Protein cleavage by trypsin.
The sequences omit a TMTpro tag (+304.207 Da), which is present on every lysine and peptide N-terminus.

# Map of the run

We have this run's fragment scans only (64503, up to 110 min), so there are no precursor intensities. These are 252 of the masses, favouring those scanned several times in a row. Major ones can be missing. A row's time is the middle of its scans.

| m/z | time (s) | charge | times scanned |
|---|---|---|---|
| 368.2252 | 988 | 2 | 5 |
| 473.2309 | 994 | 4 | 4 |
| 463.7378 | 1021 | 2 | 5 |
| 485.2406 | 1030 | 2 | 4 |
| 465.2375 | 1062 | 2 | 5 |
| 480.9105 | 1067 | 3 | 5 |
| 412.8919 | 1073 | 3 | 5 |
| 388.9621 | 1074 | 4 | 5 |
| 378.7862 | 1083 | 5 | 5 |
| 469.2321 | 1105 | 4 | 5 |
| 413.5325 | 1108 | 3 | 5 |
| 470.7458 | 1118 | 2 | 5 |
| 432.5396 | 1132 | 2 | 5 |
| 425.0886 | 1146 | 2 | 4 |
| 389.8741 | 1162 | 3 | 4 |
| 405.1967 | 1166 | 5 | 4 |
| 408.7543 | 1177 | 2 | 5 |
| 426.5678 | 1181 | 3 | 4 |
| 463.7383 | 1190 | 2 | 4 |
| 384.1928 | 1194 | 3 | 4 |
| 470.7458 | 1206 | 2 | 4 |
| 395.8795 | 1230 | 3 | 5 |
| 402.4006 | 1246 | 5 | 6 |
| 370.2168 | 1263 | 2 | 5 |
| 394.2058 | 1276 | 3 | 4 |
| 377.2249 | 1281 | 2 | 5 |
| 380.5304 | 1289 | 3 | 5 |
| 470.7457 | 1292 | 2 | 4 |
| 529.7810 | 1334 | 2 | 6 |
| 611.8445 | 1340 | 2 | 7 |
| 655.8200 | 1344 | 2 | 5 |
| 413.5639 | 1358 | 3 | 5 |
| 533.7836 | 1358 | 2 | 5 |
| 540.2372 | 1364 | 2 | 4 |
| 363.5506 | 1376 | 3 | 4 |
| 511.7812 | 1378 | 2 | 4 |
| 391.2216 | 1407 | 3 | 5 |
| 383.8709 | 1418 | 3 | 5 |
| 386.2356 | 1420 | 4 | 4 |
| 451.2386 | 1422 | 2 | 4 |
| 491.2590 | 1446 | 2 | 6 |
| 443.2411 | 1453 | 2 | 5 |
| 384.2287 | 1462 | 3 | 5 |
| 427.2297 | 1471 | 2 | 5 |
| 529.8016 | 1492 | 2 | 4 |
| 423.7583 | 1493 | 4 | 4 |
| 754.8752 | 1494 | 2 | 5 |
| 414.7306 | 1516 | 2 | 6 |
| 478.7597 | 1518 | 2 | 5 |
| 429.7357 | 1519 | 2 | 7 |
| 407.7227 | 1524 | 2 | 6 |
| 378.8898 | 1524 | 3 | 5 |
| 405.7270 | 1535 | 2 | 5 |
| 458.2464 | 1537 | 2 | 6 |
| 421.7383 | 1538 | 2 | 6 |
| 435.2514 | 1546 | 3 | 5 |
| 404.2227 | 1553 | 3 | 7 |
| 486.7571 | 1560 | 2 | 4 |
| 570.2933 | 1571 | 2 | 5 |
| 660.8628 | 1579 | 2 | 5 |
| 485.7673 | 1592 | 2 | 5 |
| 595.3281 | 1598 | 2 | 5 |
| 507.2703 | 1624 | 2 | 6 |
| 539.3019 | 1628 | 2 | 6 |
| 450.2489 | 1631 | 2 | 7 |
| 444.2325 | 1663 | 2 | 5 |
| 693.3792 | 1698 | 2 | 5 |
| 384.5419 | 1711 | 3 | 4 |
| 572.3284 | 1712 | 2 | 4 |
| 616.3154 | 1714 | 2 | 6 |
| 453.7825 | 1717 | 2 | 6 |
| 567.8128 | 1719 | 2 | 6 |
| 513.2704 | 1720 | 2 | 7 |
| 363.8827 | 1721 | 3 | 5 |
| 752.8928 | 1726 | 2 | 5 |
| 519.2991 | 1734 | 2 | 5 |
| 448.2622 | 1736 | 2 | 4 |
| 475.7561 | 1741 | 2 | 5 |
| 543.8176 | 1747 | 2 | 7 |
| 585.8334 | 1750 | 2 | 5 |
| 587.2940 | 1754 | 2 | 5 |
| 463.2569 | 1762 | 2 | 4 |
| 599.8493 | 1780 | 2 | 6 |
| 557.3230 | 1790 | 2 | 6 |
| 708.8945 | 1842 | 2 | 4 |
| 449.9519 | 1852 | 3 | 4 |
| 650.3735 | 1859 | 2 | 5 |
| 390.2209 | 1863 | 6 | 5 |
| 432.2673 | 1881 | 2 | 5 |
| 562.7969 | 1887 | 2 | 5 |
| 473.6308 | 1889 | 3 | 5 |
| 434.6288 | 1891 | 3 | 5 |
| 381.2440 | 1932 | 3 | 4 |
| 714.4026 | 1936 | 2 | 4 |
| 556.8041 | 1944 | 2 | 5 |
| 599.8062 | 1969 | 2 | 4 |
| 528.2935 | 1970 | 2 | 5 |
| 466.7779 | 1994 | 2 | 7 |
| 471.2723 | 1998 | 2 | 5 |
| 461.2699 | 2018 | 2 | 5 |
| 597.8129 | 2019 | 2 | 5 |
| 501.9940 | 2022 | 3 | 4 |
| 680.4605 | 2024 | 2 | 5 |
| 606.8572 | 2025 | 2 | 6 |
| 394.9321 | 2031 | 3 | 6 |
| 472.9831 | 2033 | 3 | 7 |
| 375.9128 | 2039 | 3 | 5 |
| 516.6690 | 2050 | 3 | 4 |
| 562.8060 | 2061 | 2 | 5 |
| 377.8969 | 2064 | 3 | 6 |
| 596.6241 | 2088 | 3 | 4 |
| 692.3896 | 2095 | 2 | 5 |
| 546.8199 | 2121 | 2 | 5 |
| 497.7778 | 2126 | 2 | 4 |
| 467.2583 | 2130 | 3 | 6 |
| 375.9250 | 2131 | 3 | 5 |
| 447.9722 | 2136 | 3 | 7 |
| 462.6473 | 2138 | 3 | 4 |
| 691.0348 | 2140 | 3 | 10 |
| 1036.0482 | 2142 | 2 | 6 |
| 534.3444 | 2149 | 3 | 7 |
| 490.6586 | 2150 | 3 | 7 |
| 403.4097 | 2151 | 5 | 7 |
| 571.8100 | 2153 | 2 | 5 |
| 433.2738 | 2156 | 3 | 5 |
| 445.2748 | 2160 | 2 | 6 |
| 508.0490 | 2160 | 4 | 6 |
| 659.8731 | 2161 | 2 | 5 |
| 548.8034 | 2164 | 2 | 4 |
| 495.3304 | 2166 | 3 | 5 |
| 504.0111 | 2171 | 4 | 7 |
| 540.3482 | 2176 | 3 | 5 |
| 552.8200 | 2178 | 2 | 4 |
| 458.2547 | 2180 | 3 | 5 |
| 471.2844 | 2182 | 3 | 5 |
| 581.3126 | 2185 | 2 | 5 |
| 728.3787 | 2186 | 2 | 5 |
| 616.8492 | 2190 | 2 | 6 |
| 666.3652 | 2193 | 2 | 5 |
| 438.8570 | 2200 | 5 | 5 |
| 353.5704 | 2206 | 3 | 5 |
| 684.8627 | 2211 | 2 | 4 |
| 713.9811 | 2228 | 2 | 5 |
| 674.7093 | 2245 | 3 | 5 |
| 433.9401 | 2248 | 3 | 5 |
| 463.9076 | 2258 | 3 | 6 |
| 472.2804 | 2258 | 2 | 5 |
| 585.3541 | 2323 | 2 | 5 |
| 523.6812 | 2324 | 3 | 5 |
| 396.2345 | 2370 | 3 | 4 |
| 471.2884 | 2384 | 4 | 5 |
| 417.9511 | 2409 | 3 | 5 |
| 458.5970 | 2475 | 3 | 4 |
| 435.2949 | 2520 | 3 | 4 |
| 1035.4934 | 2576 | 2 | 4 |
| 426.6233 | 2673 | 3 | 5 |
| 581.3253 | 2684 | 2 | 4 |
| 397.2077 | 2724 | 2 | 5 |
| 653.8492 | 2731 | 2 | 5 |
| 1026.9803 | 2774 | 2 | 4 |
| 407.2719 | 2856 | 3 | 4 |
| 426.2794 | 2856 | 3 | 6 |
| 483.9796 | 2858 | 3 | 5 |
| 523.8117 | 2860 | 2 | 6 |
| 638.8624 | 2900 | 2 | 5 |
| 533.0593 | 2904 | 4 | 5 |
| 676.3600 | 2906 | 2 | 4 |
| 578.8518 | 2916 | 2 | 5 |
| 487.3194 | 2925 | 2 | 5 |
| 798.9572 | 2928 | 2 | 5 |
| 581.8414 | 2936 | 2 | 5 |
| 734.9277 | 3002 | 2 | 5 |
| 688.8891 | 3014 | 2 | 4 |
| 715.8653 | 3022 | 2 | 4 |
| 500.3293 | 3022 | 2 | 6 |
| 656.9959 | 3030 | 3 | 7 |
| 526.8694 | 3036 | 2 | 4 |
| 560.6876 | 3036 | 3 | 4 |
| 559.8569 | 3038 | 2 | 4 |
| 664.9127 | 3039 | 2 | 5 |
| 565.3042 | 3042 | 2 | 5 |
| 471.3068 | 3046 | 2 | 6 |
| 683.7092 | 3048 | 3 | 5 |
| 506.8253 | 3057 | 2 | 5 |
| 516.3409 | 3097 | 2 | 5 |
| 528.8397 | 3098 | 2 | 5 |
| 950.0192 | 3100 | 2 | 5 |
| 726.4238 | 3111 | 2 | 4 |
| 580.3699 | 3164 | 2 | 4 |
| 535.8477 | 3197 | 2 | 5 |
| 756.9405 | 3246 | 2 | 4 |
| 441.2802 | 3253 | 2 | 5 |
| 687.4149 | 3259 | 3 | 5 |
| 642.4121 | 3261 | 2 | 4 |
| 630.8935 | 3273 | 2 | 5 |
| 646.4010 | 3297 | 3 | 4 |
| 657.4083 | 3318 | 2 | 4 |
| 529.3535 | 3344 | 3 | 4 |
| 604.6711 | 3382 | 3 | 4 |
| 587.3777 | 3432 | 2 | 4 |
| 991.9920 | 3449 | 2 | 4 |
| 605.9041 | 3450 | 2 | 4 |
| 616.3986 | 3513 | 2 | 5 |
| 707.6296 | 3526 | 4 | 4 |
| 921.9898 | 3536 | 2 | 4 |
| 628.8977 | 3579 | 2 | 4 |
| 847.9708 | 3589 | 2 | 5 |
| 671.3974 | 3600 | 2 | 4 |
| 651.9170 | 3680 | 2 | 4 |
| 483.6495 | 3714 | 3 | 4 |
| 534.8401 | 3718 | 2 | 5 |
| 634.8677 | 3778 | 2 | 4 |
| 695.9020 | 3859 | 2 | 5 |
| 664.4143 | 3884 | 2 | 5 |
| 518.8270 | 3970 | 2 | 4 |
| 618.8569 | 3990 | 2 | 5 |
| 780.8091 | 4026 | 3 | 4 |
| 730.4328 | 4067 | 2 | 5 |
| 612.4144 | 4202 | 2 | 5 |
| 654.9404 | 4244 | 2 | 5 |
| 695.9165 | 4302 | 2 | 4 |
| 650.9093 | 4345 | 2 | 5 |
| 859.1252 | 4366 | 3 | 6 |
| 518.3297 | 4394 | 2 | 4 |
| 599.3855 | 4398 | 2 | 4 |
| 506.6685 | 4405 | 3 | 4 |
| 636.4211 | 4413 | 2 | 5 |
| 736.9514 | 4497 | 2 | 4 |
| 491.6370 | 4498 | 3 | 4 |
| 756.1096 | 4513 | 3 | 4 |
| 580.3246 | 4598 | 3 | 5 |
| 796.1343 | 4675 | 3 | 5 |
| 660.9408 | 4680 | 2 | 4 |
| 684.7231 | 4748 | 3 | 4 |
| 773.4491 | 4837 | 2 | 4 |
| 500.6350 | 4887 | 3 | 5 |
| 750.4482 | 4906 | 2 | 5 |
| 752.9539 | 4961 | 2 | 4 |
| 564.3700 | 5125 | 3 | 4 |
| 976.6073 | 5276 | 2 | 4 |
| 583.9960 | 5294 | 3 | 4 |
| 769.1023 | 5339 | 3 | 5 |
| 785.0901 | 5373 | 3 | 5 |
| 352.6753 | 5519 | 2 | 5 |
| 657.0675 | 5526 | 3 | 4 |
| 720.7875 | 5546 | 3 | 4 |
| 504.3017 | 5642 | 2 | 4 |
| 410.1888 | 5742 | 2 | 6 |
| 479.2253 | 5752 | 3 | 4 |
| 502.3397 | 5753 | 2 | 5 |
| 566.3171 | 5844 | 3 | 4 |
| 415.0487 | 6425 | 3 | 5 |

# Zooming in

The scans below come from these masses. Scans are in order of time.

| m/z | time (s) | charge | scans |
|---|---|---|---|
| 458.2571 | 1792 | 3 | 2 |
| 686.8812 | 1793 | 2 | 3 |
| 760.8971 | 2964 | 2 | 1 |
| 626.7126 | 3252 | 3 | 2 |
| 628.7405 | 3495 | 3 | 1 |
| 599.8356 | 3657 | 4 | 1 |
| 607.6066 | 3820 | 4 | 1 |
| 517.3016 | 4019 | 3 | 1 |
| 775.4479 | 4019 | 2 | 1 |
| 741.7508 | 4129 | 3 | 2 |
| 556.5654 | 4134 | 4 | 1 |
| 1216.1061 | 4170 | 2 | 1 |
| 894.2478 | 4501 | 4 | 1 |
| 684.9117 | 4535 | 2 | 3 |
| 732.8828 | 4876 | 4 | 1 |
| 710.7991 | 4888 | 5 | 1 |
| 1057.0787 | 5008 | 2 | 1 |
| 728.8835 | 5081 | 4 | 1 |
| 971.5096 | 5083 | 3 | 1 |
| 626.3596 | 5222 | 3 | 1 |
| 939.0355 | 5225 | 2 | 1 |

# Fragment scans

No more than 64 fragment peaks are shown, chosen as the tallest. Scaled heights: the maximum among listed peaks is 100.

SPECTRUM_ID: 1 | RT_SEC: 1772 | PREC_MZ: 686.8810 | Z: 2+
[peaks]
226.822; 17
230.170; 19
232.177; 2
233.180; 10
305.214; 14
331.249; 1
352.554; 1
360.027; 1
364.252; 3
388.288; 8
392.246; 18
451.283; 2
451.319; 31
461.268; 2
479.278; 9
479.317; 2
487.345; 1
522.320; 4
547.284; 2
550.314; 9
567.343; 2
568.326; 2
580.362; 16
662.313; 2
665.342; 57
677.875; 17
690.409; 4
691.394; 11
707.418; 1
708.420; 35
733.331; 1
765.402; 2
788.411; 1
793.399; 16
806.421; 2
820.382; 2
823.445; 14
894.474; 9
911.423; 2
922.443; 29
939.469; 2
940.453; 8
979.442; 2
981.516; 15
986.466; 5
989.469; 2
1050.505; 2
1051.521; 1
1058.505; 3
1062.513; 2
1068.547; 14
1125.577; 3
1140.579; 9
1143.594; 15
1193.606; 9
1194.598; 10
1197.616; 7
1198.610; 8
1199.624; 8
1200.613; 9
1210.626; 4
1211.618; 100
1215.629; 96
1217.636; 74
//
Matches: {"SSADQEK": 0.99}
Fragment annotation: tag ion at 305.214; a1 at 364.252; b1 at 392.246; a2 at 451.283; y1 at 451.319; b2-H2O at 461.268; b2 at 479.278; a3 at 522.320; b3 at 550.314; y2 at 580.362; b4 at 665.342; precursor-H2O++ at 677.875; y3-H2O at 690.409; y3-NH3 at 691.394; y3 at 708.420; a5 at 765.402; b5 at 793.399; y4-NH3 at 806.421; y4 at 823.445; b6 at 922.443; y6 at 981.516

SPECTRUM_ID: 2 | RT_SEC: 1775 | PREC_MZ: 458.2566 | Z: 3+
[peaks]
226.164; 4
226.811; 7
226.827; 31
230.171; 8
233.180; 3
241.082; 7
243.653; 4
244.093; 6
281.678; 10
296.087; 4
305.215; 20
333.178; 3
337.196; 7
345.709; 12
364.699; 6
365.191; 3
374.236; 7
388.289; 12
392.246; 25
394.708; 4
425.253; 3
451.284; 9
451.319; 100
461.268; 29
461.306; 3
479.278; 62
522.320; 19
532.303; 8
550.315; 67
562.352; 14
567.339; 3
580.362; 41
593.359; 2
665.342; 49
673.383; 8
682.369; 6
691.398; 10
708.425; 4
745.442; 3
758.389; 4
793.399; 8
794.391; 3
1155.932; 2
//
The same neutral mass as scan 1, in a different charge state and at about the same time. Recurring here: scan 1's b1, b2, b3, b4, b5, y1, y2 and y3.
Matches: {"SSADQEK": 0.99}
Fragment annotation: y1++ at 226.164; internal-DQ at 244.093; y2-H2O++ at 281.678; tag ion at 305.215; y3-H2O++ at 345.709; b1 at 392.246; a2 at 451.284; y1 at 451.319; b2-H2O at 461.268; b2 at 479.278; a3 at 522.320; b3-H2O at 532.303; b3 at 550.315; y2-H2O at 562.352; y2 at 580.362; b4 at 665.342; y3-NH3 at 691.398; y3 at 708.425; b5 at 793.399

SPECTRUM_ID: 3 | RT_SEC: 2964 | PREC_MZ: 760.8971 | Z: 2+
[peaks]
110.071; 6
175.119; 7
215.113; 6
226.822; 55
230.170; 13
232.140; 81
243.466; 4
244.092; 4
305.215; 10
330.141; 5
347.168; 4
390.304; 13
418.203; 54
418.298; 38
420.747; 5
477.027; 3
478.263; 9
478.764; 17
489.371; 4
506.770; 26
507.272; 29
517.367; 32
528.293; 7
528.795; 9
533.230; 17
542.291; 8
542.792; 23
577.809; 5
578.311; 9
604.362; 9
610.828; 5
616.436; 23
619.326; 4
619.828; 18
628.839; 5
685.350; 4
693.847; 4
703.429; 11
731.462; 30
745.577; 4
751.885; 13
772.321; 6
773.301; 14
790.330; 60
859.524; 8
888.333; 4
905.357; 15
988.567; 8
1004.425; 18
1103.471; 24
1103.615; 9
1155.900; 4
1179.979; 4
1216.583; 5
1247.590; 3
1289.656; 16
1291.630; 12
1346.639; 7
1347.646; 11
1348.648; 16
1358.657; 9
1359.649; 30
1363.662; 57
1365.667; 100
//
Matches: {"LVVDQEDADGR": 0.99}
Fragment annotation: y1 at 175.119; y2-NH3 at 215.113; y2 at 232.140; internal-DQ at 244.092; tag ion at 305.215; y3-NH3 at 330.141; y3 at 347.168; a1 at 390.304; y4 at 418.203; b1 at 418.298; a2 at 489.371; b2 at 517.367; y5 at 533.230; b3 at 616.436; b4 at 731.462; precursor-H2O++ at 751.885; y7-H2O at 772.321; y7-NH3 at 773.301; y7 at 790.330; b5 at 859.524; y8-NH3 at 888.333; y8 at 905.357; b6 at 988.567; y9 at 1004.425; b9 at 1289.656

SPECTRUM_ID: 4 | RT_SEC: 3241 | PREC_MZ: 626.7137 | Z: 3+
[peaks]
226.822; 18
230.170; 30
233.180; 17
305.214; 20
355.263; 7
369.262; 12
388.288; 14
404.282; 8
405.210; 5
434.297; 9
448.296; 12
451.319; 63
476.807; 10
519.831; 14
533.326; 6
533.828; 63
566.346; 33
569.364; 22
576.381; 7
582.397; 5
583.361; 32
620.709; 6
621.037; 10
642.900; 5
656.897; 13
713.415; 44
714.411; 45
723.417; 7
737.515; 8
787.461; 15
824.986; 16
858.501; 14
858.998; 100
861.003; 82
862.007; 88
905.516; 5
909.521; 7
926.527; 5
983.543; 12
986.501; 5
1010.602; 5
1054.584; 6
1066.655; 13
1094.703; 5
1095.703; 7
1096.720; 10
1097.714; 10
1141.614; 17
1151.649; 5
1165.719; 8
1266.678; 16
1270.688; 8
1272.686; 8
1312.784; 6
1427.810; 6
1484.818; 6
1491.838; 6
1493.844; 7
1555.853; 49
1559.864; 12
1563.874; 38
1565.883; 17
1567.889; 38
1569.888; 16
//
Matches: {"KSAGNVFDK": 0.99}
Fragment annotation: tag ion at 305.214; b1++ at 369.262; y1-NH3 at 434.297; b3++ at 448.296; y1 at 451.319; b4++ at 476.807; b5++ at 533.828; y2 at 566.346; b6++ at 583.361; precursor-H2O+++ at 620.709; precursor-NH3+++ at 621.037; b7++ at 656.897; y3 at 713.415; b8++ at 714.411; b1 at 737.515; y5 at 926.527; y6 at 983.543; y7 at 1054.584; b5 at 1066.655; y8 at 1141.614; b6 at 1165.719; b7 at 1312.784; b8 at 1427.810

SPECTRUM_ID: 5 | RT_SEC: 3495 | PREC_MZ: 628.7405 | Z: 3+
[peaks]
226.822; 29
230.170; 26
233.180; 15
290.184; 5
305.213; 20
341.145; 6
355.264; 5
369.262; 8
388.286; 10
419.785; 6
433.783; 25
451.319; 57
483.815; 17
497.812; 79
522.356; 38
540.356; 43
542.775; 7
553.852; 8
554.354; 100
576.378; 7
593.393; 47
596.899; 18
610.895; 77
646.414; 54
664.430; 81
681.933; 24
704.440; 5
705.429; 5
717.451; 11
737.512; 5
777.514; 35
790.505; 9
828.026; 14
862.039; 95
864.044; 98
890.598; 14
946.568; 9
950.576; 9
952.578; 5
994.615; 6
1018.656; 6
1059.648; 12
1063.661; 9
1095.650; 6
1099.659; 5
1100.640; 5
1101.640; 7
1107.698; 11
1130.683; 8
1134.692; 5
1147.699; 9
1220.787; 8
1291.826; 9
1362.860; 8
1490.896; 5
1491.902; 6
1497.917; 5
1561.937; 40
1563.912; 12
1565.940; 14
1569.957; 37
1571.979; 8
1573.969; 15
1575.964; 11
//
Matches: {"KEQLIAAAK": 0.99}
Fragment annotation: tag ion at 305.213; b1++ at 369.262; b2++ at 433.783; y1 at 451.319; b3++ at 497.812; y2 at 522.356; b4++ at 554.354; y3 at 593.393; b5++ at 610.895; b6++ at 646.414; y4 at 664.430; b7++ at 681.933; b8++ at 717.451; b1 at 737.512; y5 at 777.514; y6 at 890.598; b3 at 994.615; y7 at 1018.656; b4 at 1107.698; y8-NH3 at 1130.683; y8 at 1147.699; b5 at 1220.787; b6 at 1291.826; b7 at 1362.860

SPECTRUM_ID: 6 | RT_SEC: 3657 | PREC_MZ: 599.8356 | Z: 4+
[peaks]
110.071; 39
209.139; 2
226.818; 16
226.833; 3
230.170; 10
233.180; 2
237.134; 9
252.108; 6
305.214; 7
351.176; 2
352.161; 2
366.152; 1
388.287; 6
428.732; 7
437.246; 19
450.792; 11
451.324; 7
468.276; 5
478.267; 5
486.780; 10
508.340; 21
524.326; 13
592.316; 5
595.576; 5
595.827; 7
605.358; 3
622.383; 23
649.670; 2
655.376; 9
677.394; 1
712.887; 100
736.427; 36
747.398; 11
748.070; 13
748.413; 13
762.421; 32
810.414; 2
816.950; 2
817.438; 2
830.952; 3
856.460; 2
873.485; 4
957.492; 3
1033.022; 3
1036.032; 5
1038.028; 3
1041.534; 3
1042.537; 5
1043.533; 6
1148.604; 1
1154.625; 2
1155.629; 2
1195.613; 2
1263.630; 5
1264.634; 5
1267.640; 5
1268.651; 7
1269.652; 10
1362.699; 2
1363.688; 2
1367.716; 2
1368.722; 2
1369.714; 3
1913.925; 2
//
Matches: {"YKFFDDVHNNGK": 0.99}
Fragment annotation: immonium H at 110.071; internal-VH-CO at 209.139; internal-VH at 237.134; internal-HN at 252.108; tag ion at 305.214; internal-VHN at 351.176; internal-DVH at 352.161; internal-HNN at 366.152; y5-NH3++ at 428.732; y5++ at 437.246; b2++ at 450.792; y1 at 451.324; b1 at 468.276; y6-NH3++ at 478.267; y6++ at 486.780; y2 at 508.340; b3++ at 524.326; b9+++ at 592.316; precursor-NH3++++ at 595.576; precursor-NH3++++ isotope at 595.827; y3-NH3 at 605.358; y3 at 622.383; b5++ at 655.376; b6++ at 712.887; y4 at 736.427; b7++ at 762.421; b8++ at 830.952; y5-NH3 at 856.460; y5 at 873.485

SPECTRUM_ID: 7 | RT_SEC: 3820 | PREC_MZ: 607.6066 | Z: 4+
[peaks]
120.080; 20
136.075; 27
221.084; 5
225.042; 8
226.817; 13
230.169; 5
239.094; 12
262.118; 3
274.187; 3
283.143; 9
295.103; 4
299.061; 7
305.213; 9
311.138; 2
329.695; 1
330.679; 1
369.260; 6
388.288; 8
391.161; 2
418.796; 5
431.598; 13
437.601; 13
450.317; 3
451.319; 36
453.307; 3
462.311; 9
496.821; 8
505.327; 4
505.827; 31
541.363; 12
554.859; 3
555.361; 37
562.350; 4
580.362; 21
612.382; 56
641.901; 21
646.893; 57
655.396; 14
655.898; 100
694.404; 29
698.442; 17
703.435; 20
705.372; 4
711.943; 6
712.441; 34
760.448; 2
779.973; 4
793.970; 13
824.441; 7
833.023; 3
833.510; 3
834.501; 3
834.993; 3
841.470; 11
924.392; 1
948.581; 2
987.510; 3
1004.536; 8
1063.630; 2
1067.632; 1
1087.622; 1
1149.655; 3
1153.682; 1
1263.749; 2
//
Matches: {"KVSSVNSIYFNEK": 0.99}
Fragment annotation: immonium F at 120.080; immonium Y at 136.075; internal-FN at 262.118; internal-YF-CO at 283.143; tag ion at 305.213; internal-YF at 311.138; b1++ at 369.260; internal-FNE at 391.161; b2++ at 418.796; y1 at 451.319; b3-H2O++ at 453.307; b3++ at 462.311; b4-H2O++ at 496.821; b4++ at 505.827; b5++ at 555.361; y2-H2O at 562.350; y2 at 580.362; b6++ at 612.382; b7-H2O++ at 646.893; b7++ at 655.898; y3 at 694.404; b8-H2O++ at 703.435; b8++ at 712.441; b9++ at 793.970; y4-NH3 at 824.441; y4 at 841.470; y5-NH3 at 987.510; y5 at 1004.536

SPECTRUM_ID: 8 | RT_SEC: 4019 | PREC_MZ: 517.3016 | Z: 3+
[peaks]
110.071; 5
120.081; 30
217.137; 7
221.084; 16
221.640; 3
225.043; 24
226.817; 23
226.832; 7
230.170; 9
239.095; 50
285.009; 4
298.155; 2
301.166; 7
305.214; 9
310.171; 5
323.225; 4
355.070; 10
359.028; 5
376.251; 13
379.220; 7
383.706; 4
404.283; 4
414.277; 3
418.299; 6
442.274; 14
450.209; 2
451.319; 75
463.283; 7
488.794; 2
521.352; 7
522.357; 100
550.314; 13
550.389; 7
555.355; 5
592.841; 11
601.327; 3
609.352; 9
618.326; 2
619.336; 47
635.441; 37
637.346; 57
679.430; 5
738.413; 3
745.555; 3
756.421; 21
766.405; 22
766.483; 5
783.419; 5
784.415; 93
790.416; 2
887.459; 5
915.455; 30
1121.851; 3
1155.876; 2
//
Matches: {"ASSSFMLAK": 0.99}
Fragment annotation: immonium F at 120.081; tag ion at 305.214; b1 at 376.251; y1 at 451.319; b2 at 463.283; y2 at 522.357; b3 at 550.314; a4 at 609.352; b4-H2O at 619.336; y3 at 635.441; b4 at 637.346; a5 at 756.421; b5-H2O at 766.405; y4 at 766.483; b5 at 784.415; a6 at 887.459; b6 at 915.455

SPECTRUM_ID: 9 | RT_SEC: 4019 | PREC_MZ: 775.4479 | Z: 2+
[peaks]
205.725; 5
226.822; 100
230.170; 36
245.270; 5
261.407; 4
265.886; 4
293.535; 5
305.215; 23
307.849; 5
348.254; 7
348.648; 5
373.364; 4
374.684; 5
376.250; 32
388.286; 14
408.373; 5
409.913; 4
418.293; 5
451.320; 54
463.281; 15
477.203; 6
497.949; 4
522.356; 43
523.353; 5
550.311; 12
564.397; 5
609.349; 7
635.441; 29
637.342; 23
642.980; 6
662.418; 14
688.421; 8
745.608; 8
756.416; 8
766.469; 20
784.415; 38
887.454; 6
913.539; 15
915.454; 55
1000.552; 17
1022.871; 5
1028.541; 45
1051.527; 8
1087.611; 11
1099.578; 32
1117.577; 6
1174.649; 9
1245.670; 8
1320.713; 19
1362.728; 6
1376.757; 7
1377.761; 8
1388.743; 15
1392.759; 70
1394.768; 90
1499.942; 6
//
Same neutral mass as scan 8, at another charge and at about the same time. The peaks in common include scan 8's b3, b4, b5, b6, y1, y2, y3 and y4.
Matches: {"ASSSFMLAK": 0.99}
Fragment annotation: tag ion at 305.215; a1 at 348.254; b1 at 376.250; y1 at 451.320; b2 at 463.281; y2 at 522.356; b3 at 550.311; a4 at 609.349; y3 at 635.441; b4 at 637.342; a5 at 756.416; y4 at 766.469; b5 at 784.415; a6 at 887.454; y5 at 913.539; b6 at 915.454; b7 at 1028.541; y7 at 1087.611; b8 at 1099.578; y8 at 1174.649

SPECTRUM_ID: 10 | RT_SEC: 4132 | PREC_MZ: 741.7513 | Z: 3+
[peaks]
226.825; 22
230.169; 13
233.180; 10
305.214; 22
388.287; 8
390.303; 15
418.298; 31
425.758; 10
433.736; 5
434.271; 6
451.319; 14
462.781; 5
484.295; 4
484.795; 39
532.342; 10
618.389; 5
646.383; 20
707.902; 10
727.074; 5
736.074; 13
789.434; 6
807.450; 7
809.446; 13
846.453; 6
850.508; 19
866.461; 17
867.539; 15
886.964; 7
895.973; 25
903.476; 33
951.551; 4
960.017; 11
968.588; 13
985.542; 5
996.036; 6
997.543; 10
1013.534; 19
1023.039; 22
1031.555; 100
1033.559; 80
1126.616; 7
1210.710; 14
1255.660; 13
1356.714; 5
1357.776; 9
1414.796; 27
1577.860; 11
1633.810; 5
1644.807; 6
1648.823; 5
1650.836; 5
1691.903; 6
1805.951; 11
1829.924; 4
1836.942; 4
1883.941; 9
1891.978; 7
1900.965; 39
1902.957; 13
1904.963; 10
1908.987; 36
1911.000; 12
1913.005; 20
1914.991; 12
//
Matches: {"INNYGFIETPYRK": 0.99}
Fragment annotation: tag ion at 305.214; a1 at 390.303; b1 at 418.298; y4-NH3++ at 425.758; y4++ at 434.271; y1 at 451.319; y5++ at 484.795; b2 at 532.342; a3 at 618.389; b3 at 646.383; y9++ at 707.902; precursor-NH3+++ at 736.074; y10++ at 789.434; b4 at 809.446; y11++ at 846.453; y4-NH3 at 850.508; b5 at 866.461; y4 at 867.539; b12++ at 886.964; y12++ at 903.476; y5-NH3 at 951.551; y5 at 968.588; a6 at 985.542; b6 at 1013.534; b7 at 1126.616; y7 at 1210.710; b8 at 1255.660; b9 at 1356.714; y8 at 1357.776; y9 at 1414.796; y10 at 1577.860; y11 at 1691.903; y12 at 1805.951

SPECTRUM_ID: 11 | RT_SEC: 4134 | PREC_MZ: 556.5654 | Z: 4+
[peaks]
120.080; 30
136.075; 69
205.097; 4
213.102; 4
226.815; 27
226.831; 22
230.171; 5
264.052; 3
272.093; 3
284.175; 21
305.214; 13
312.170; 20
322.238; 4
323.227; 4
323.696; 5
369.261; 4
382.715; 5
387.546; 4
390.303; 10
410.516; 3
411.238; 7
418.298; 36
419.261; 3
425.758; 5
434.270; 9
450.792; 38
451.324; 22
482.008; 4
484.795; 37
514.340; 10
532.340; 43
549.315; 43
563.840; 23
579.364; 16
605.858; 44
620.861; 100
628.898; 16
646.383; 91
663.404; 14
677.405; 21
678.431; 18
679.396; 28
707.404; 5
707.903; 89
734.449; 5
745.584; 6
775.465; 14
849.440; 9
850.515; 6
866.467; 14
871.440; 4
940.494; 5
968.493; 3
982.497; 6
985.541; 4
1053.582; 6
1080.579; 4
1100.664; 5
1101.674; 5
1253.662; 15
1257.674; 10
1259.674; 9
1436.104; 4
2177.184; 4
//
Same neutral mass as scan 10, at another charge and at about the same time. Shared peaks include that scan's b1, b2, b3, b5, y1, y4++, y5++ and y9++.
Matches: {"INNYGFIETPYRK": 0.99}
Fragment annotation: immonium F at 120.080; immonium Y at 136.075; internal-GF at 205.097; tag ion at 305.214; a1 at 390.303; b1 at 418.298; y4-NH3++ at 425.758; y4++ at 434.270; y1 at 451.324; y5++ at 484.795; b2 at 532.340; y6++ at 549.315; y7++ at 605.858; b3 at 646.383; y8++ at 679.396; y9++ at 707.903; b5-NH3 at 849.440; y4-NH3 at 850.515; b5 at 866.467

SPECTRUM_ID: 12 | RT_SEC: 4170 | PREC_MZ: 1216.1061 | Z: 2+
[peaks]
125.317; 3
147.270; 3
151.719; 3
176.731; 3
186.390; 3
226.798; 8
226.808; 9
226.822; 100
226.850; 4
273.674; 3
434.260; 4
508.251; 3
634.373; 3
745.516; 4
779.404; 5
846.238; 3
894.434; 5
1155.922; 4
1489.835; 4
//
Matches: {"ELSQQYQQLDDEYLQAR": 0.90}
Fragment annotation: b1 at 434.260; b3 at 634.373; y6 at 779.404; y7 at 894.434

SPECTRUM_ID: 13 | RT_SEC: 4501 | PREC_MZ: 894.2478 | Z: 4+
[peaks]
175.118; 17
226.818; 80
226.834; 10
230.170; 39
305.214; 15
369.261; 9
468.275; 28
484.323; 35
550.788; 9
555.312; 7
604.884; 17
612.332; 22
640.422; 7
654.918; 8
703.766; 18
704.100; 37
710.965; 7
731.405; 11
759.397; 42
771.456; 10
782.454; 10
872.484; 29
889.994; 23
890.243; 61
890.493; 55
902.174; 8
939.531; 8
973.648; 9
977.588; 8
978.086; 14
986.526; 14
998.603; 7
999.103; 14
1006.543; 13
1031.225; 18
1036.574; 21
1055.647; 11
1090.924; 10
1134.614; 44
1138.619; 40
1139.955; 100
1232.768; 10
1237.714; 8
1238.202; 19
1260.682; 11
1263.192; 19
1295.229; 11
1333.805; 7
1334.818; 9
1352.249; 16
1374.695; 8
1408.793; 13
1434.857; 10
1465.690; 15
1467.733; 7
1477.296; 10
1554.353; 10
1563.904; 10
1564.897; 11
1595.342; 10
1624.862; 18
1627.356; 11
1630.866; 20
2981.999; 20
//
Matches: {"YSGFLNNYSDLKETTSATGKPVLR": 0.99}
Fragment annotation: y1 at 175.118; tag ion at 305.214; y3-H2O at 369.261; b1 at 468.275; y4 at 484.323; b2 at 555.312; b3 at 612.332; y14+++ at 703.766; y14+++ isotope at 704.100; a4 at 731.405; b4 at 759.397; y12++ at 782.454; b5 at 872.484; precursor-NH3++++ at 889.994; precursor-NH3++++ isotope at 890.243; precursor-NH3++++ 2nd isotope at 890.493; y6 at 973.648; b6 at 986.526; y13++ at 998.603; y13++ isotope at 999.103; y9 at 1232.768; y17++ at 1237.714; y10 at 1333.805; y10 isotope at 1334.818; y11 at 1434.857; b10 at 1465.690; y12 at 1563.904; y12 isotope at 1564.897

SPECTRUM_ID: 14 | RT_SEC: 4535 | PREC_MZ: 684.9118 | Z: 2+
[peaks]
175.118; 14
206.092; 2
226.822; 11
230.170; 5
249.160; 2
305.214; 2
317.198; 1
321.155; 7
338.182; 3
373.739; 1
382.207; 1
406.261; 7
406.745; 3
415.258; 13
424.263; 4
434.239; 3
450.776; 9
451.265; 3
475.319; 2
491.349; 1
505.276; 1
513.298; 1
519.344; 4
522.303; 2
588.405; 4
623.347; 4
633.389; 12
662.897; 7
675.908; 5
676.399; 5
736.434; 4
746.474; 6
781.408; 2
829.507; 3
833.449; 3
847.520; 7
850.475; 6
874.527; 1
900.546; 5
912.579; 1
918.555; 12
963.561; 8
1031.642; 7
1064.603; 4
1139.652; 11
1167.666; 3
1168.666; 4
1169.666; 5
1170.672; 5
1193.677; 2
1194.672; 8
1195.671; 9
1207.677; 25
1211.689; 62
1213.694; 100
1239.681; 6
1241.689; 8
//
Matches: {"TLNLTALYR": 0.99}
Fragment annotation: y1 at 175.118; tag ion at 305.214; y2-NH3 at 321.155; y2 at 338.182; b1 at 406.261; y3-NH3 at 434.239; y3 at 451.265; a2 at 491.349; y4-NH3 at 505.276; b2 at 519.344; y4 at 522.303; y5 at 623.347; b3 at 633.389; precursor-H2O++ at 675.908; precursor-NH3++ at 676.399; y6 at 736.434; b4 at 746.474; b5-H2O at 829.507; y7-NH3 at 833.449; b5 at 847.520; y7 at 850.475; b6-H2O at 900.546; b6 at 918.555; y8 at 963.561; b7 at 1031.642

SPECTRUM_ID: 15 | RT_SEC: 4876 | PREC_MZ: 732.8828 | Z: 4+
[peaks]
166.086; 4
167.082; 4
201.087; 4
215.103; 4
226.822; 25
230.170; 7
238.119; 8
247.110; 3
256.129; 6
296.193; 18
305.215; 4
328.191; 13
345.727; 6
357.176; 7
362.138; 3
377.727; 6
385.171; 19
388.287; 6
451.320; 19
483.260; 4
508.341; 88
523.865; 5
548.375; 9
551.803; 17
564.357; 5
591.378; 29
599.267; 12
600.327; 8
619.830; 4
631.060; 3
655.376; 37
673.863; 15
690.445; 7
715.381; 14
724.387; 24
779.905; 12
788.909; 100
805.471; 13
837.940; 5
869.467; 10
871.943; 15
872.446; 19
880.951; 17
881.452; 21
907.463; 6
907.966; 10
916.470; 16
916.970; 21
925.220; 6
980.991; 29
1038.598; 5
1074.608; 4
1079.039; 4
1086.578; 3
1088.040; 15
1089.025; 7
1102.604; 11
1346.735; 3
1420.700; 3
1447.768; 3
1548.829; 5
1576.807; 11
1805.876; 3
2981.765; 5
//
Matches: {"FRPSYFPFTEPSAEVDVM[Oxidation]GK": 0.99}
Fragment annotation: internal-AE at 201.087; internal-VD at 215.103; internal-PSA-H2O at 238.119; internal-VM[Oxidation] at 247.110; internal-PSA at 256.129; y3-CH4SO++ at 296.193; tag ion at 305.215; y3++ at 328.191; y4-CH4SO++ at 345.727; internal-DVM[Oxidation] at 362.138; y4++ at 377.727; internal-EPSA at 385.171; y1 at 451.320; y2 at 508.341; b6++ at 551.803; y3-CH4SO at 591.378; internal-PSAEVD at 599.267; b7++ at 600.327; y3 at 655.376; b8++ at 673.863; y4-CH4SO at 690.445; b9-H2O++ at 715.381; b9++ at 724.387; b10-H2O++ at 779.905; b10++ at 788.909; y5-CH4SO at 805.471; y5 at 869.467; b12-H2O++ at 871.943; b12-H2O++ isotope at 872.446; b12++ at 880.951; b12++ isotope at 881.452; b13-H2O++ at 907.463; b13-H2O++ isotope at 907.966; b13++ at 916.470; b13++ isotope at 916.970; b14++ at 980.991; a6 at 1074.608; b16-H2O++ at 1079.039; b16++ at 1088.040; b6 at 1102.604; b9 at 1447.768; b10 at 1576.807

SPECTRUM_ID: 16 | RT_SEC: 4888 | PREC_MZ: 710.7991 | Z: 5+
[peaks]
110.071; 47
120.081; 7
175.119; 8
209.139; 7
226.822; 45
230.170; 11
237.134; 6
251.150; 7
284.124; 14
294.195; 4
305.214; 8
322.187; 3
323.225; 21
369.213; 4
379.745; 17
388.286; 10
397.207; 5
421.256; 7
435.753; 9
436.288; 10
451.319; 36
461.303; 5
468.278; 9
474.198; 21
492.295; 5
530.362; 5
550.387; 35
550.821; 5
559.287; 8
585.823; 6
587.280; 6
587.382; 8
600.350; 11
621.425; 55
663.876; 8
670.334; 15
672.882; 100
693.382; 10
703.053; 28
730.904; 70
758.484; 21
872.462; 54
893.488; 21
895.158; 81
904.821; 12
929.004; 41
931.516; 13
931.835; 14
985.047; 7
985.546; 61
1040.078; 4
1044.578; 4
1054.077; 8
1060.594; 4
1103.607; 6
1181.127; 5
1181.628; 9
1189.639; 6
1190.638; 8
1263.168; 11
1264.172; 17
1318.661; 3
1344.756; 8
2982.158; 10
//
Matches: {"YSDGFGPKPADIIHVPFNDLHAVK": 0.99}
Fragment annotation: immonium H at 110.071; immonium F at 120.081; internal-HV-CO at 209.139; internal-HV at 237.134; internal-IH at 251.150; internal-PAD at 284.124; tag ion at 305.214; internal-LHA at 322.187; y4++ at 379.745; internal-PADI at 397.207; internal-LHAV at 421.256; y5++ at 436.288; y1 at 451.319; b1 at 468.278; internal-PFND at 474.198; internal-PK at 530.362; y2 at 550.387; y7++ at 550.821; internal-PFNDL at 587.280; internal-GPK at 587.382; y3 at 621.425; y9-H2O++ at 663.876; b3 at 670.334; y9++ at 672.882; b14+++ at 703.053; b8++ at 730.904; y4 at 758.484; b11++ at 872.462; b12++ at 929.004; b13++ at 985.546; b14++ at 1054.077; b15++ at 1103.607; y9 at 1344.756

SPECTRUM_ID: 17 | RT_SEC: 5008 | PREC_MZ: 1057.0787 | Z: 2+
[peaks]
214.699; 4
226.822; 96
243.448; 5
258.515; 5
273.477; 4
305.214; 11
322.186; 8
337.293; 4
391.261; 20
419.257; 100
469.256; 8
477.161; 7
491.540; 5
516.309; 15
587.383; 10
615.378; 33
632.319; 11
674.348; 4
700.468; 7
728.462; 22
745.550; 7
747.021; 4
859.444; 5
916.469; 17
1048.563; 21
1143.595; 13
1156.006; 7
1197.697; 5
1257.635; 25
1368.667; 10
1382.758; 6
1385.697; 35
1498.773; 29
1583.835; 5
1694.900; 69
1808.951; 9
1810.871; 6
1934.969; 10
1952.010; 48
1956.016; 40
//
Matches: {"NPVIQNNLGQVYFFR": 0.99}
Fragment annotation: tag ion at 305.214; y2 at 322.186; a1 at 391.261; b1 at 419.257; y3 at 469.256; b2 at 516.309; a3 at 587.383; b3 at 615.378; y4 at 632.319; a4 at 700.468; b4 at 728.462; y6 at 859.444; y7 at 916.469; precursor-NH3++ at 1048.563; y9 at 1143.595; b8 at 1197.697; y10 at 1257.635; y11-NH3 at 1368.667; b10 at 1382.758; y11 at 1385.697; y12 at 1498.773; y14 at 1694.900

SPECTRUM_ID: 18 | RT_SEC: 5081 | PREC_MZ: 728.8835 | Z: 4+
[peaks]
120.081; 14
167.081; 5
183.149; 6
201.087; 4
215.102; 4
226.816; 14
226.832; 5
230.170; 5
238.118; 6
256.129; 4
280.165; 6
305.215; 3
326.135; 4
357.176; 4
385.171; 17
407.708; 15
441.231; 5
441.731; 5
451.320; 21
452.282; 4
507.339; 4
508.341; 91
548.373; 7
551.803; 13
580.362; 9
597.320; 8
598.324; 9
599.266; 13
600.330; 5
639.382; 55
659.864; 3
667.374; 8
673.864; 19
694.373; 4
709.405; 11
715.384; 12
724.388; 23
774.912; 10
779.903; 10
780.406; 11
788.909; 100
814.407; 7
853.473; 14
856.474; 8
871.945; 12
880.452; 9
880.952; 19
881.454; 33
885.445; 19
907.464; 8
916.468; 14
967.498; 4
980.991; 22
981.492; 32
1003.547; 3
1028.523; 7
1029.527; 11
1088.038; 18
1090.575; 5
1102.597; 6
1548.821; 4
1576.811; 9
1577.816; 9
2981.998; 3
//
Relative to scan 15, the neutral mass is about 16.00 Da lighter. Shared peaks include scan 15's b10, b10++, b12++, b13++, b14++, b16++, y1 and y2. Moved by the same mass: scan 15's y3 to 639.382, y5 to 853.473.
Matches: {"FRPSYFPFTEPSAEVDVMGK": 0.99}
Fragment annotation: immonium F at 120.081; internal-AE at 201.087; internal-VD at 215.102; internal-PSA-H2O at 238.118; internal-PSA at 256.129; tag ion at 305.215; internal-EPSA at 385.171; y1 at 451.320; b1 at 452.282; y2 at 508.341; b6++ at 551.803; internal-PSAEVD at 599.266; b7++ at 600.330; y3 at 639.382; b8++ at 673.864; b9-H2O++ at 715.384; b9++ at 724.388; b10-H2O++ at 779.903; b10-H2O++ isotope at 780.406; b10++ at 788.909; y5 at 853.473; b12-H2O++ at 871.945; b12++ at 880.952; b12++ isotope at 881.454; b13-H2O++ at 907.464; b13++ at 916.468; b14++ at 980.991; b14++ isotope at 981.492; b16++ at 1088.038; b6 at 1102.597; a10 at 1548.821; b10 at 1576.811; b10 isotope at 1577.816
Apparently also in the isolation window: FSQM[Oxidation]APISFFEEK, 3+, precursor 729.05. Ions: y2 at 580.362; b3 at 667.374; y3 at 709.405; b4 at 814.407; y4 at 856.474; b5 at 885.445; y5 at 1003.547; y6 at 1090.575

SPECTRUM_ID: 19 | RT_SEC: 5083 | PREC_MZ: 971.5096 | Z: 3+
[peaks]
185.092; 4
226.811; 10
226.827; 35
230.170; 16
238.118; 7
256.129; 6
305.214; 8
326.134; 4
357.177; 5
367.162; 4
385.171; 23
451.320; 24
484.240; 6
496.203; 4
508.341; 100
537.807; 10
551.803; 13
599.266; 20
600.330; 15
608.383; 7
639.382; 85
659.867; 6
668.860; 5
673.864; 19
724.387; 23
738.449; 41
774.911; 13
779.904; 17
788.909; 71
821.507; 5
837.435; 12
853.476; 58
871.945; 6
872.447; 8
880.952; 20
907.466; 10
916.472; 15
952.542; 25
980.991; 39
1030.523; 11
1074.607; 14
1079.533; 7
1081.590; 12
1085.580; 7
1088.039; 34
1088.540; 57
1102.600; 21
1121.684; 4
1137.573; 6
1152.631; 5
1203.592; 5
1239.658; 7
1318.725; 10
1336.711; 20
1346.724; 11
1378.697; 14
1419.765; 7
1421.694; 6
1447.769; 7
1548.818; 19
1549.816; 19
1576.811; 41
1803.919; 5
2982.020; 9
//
Same neutral mass as scan 18, in a different charge state and at about the same time. Recurring here: that scan's b12++, b13++, b14++, b16++, y1, y2, y3 and y5.
Matches: {"FRPSYFPFTEPSAEVDVMGK": 0.99}
Fragment annotation: internal-PS at 185.092; internal-PSA-H2O at 238.118; internal-PSA at 256.129; tag ion at 305.214; internal-EPSA at 385.171; y1 at 451.320; internal-PSAEV at 484.240; y2 at 508.341; b6++ at 551.803; internal-PSAEVD at 599.266; b7++ at 600.330; b2 at 608.383; y3 at 639.382; y10++ at 668.860; b8++ at 673.864; b9++ at 724.387; y4 at 738.449; b10-H2O++ at 779.904; b10++ at 788.909; b11++ at 837.435; y5 at 853.476; b12-H2O++ at 871.945; b12-H2O++ isotope at 872.447; b12++ at 880.952; b13-H2O++ at 907.466; b13++ at 916.472; y6 at 952.542; b14++ at 980.991; b15++ at 1030.523; a6 at 1074.607; b16-NH3++ at 1079.533; y7 at 1081.590; b6-NH3 at 1085.580; b16++ at 1088.039; b16++ isotope at 1088.540; b6 at 1102.600; b17++ at 1137.573; y8 at 1152.631; y9 at 1239.658; a8 at 1318.725; y10 at 1336.711; b8 at 1346.724; a9 at 1419.765; b9 at 1447.769; a10 at 1548.818; a10 isotope at 1549.816; b10 at 1576.811

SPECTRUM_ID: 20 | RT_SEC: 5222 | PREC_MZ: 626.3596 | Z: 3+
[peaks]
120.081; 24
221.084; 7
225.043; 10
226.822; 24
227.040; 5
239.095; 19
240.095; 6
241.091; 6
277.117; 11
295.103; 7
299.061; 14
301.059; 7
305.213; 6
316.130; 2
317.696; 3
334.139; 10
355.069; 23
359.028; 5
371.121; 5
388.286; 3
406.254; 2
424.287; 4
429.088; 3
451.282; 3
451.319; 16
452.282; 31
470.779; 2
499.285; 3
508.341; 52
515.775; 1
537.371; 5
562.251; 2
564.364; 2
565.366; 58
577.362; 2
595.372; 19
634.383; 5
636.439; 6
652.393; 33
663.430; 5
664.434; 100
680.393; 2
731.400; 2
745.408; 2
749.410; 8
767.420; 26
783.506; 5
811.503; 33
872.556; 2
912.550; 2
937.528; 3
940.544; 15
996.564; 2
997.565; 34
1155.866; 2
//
Matches: {"FIVFEGLDGSGK": 0.90, "FLVFEGLDGSGK": 0.05}
The sequence fits with Ile and with Leu.
Fragment annotation (best match): immonium F at 120.081; internal-FE at 277.117; tag ion at 305.213; internal-FEG-H2O at 316.130; y4-H2O++ at 317.696; internal-FEG at 334.139; a1 at 424.287; y1 at 451.319; b1 at 452.282; y2 at 508.341; a2 at 537.371; b2 at 565.366; y3-H2O at 577.362; y3 at 595.372; y4-H2O at 634.383; a3 at 636.439; y4 at 652.393; b3 at 664.434; y5-H2O at 749.410; y5 at 767.420; a4 at 783.506; b4 at 811.503; a5 at 912.550; y7 at 937.528; b5 at 940.544; b6 at 997.565

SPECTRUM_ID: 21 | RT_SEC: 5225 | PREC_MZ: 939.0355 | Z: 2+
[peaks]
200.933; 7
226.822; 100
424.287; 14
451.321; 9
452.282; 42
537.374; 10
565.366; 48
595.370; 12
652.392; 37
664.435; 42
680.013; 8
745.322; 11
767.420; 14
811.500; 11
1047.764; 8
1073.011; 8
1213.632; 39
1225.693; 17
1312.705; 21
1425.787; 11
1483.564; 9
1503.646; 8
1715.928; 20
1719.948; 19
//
The same neutral mass as scan 20, in a different charge state and at about the same time. Shared peaks include that scan's b1, b2, b3, b4, y1, y3, y4 and y5.
Matches: {"FIVFEGLDGSGK": 0.90, "FLVFEGLDGSGK": 0.05}
The sequence fits with Ile and with Leu.
Fragment annotation (best match): a1 at 424.287; y1 at 451.321; b1 at 452.282; a2 at 537.374; b2 at 565.366; y3 at 595.370; y4 at 652.392; b3 at 664.435; y5 at 767.420; b4 at 811.500; y9 at 1213.632; y10 at 1312.705; y11 at 1425.787

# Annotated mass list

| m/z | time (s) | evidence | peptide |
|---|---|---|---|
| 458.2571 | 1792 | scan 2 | SSADQEK |
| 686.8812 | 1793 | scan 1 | SSADQEK |
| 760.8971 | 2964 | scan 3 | LVVDQEDADGR |
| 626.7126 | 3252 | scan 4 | KSAGNVFDK |
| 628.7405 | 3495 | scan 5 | KEQLIAAAK |
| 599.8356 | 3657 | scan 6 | YKFFDDVHNNGK |
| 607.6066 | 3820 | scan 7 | KVSSVNSIYFNEK |
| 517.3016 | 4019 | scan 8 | ASSSFMLAK |
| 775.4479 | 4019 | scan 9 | ASSSFMLAK |
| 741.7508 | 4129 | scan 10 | INNYGFIETPYRK |
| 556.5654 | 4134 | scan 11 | INNYGFIETPYRK |
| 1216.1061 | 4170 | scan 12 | ELSQQYQQLDDEYLQAR |
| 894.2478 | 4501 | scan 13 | YSGFLNNYSDLKETTSATGKPVLR |
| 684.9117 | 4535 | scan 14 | TLNLTALYR |
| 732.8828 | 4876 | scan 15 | FRPSYFPFTEPSAEVDVM[Oxidation]GK |
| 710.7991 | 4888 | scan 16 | YSDGFGPKPADIIHVPFNDLHAVK |
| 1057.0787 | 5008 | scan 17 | NPVIQNNLGQVYFFR |
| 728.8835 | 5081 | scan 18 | FRPSYFPFTEPSAEVDVMGK |
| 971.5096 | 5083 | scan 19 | FRPSYFPFTEPSAEVDVMGK |
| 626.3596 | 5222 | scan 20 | FIVFEGLDGSGK |
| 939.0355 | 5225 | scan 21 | FIVFEGLDGSGK |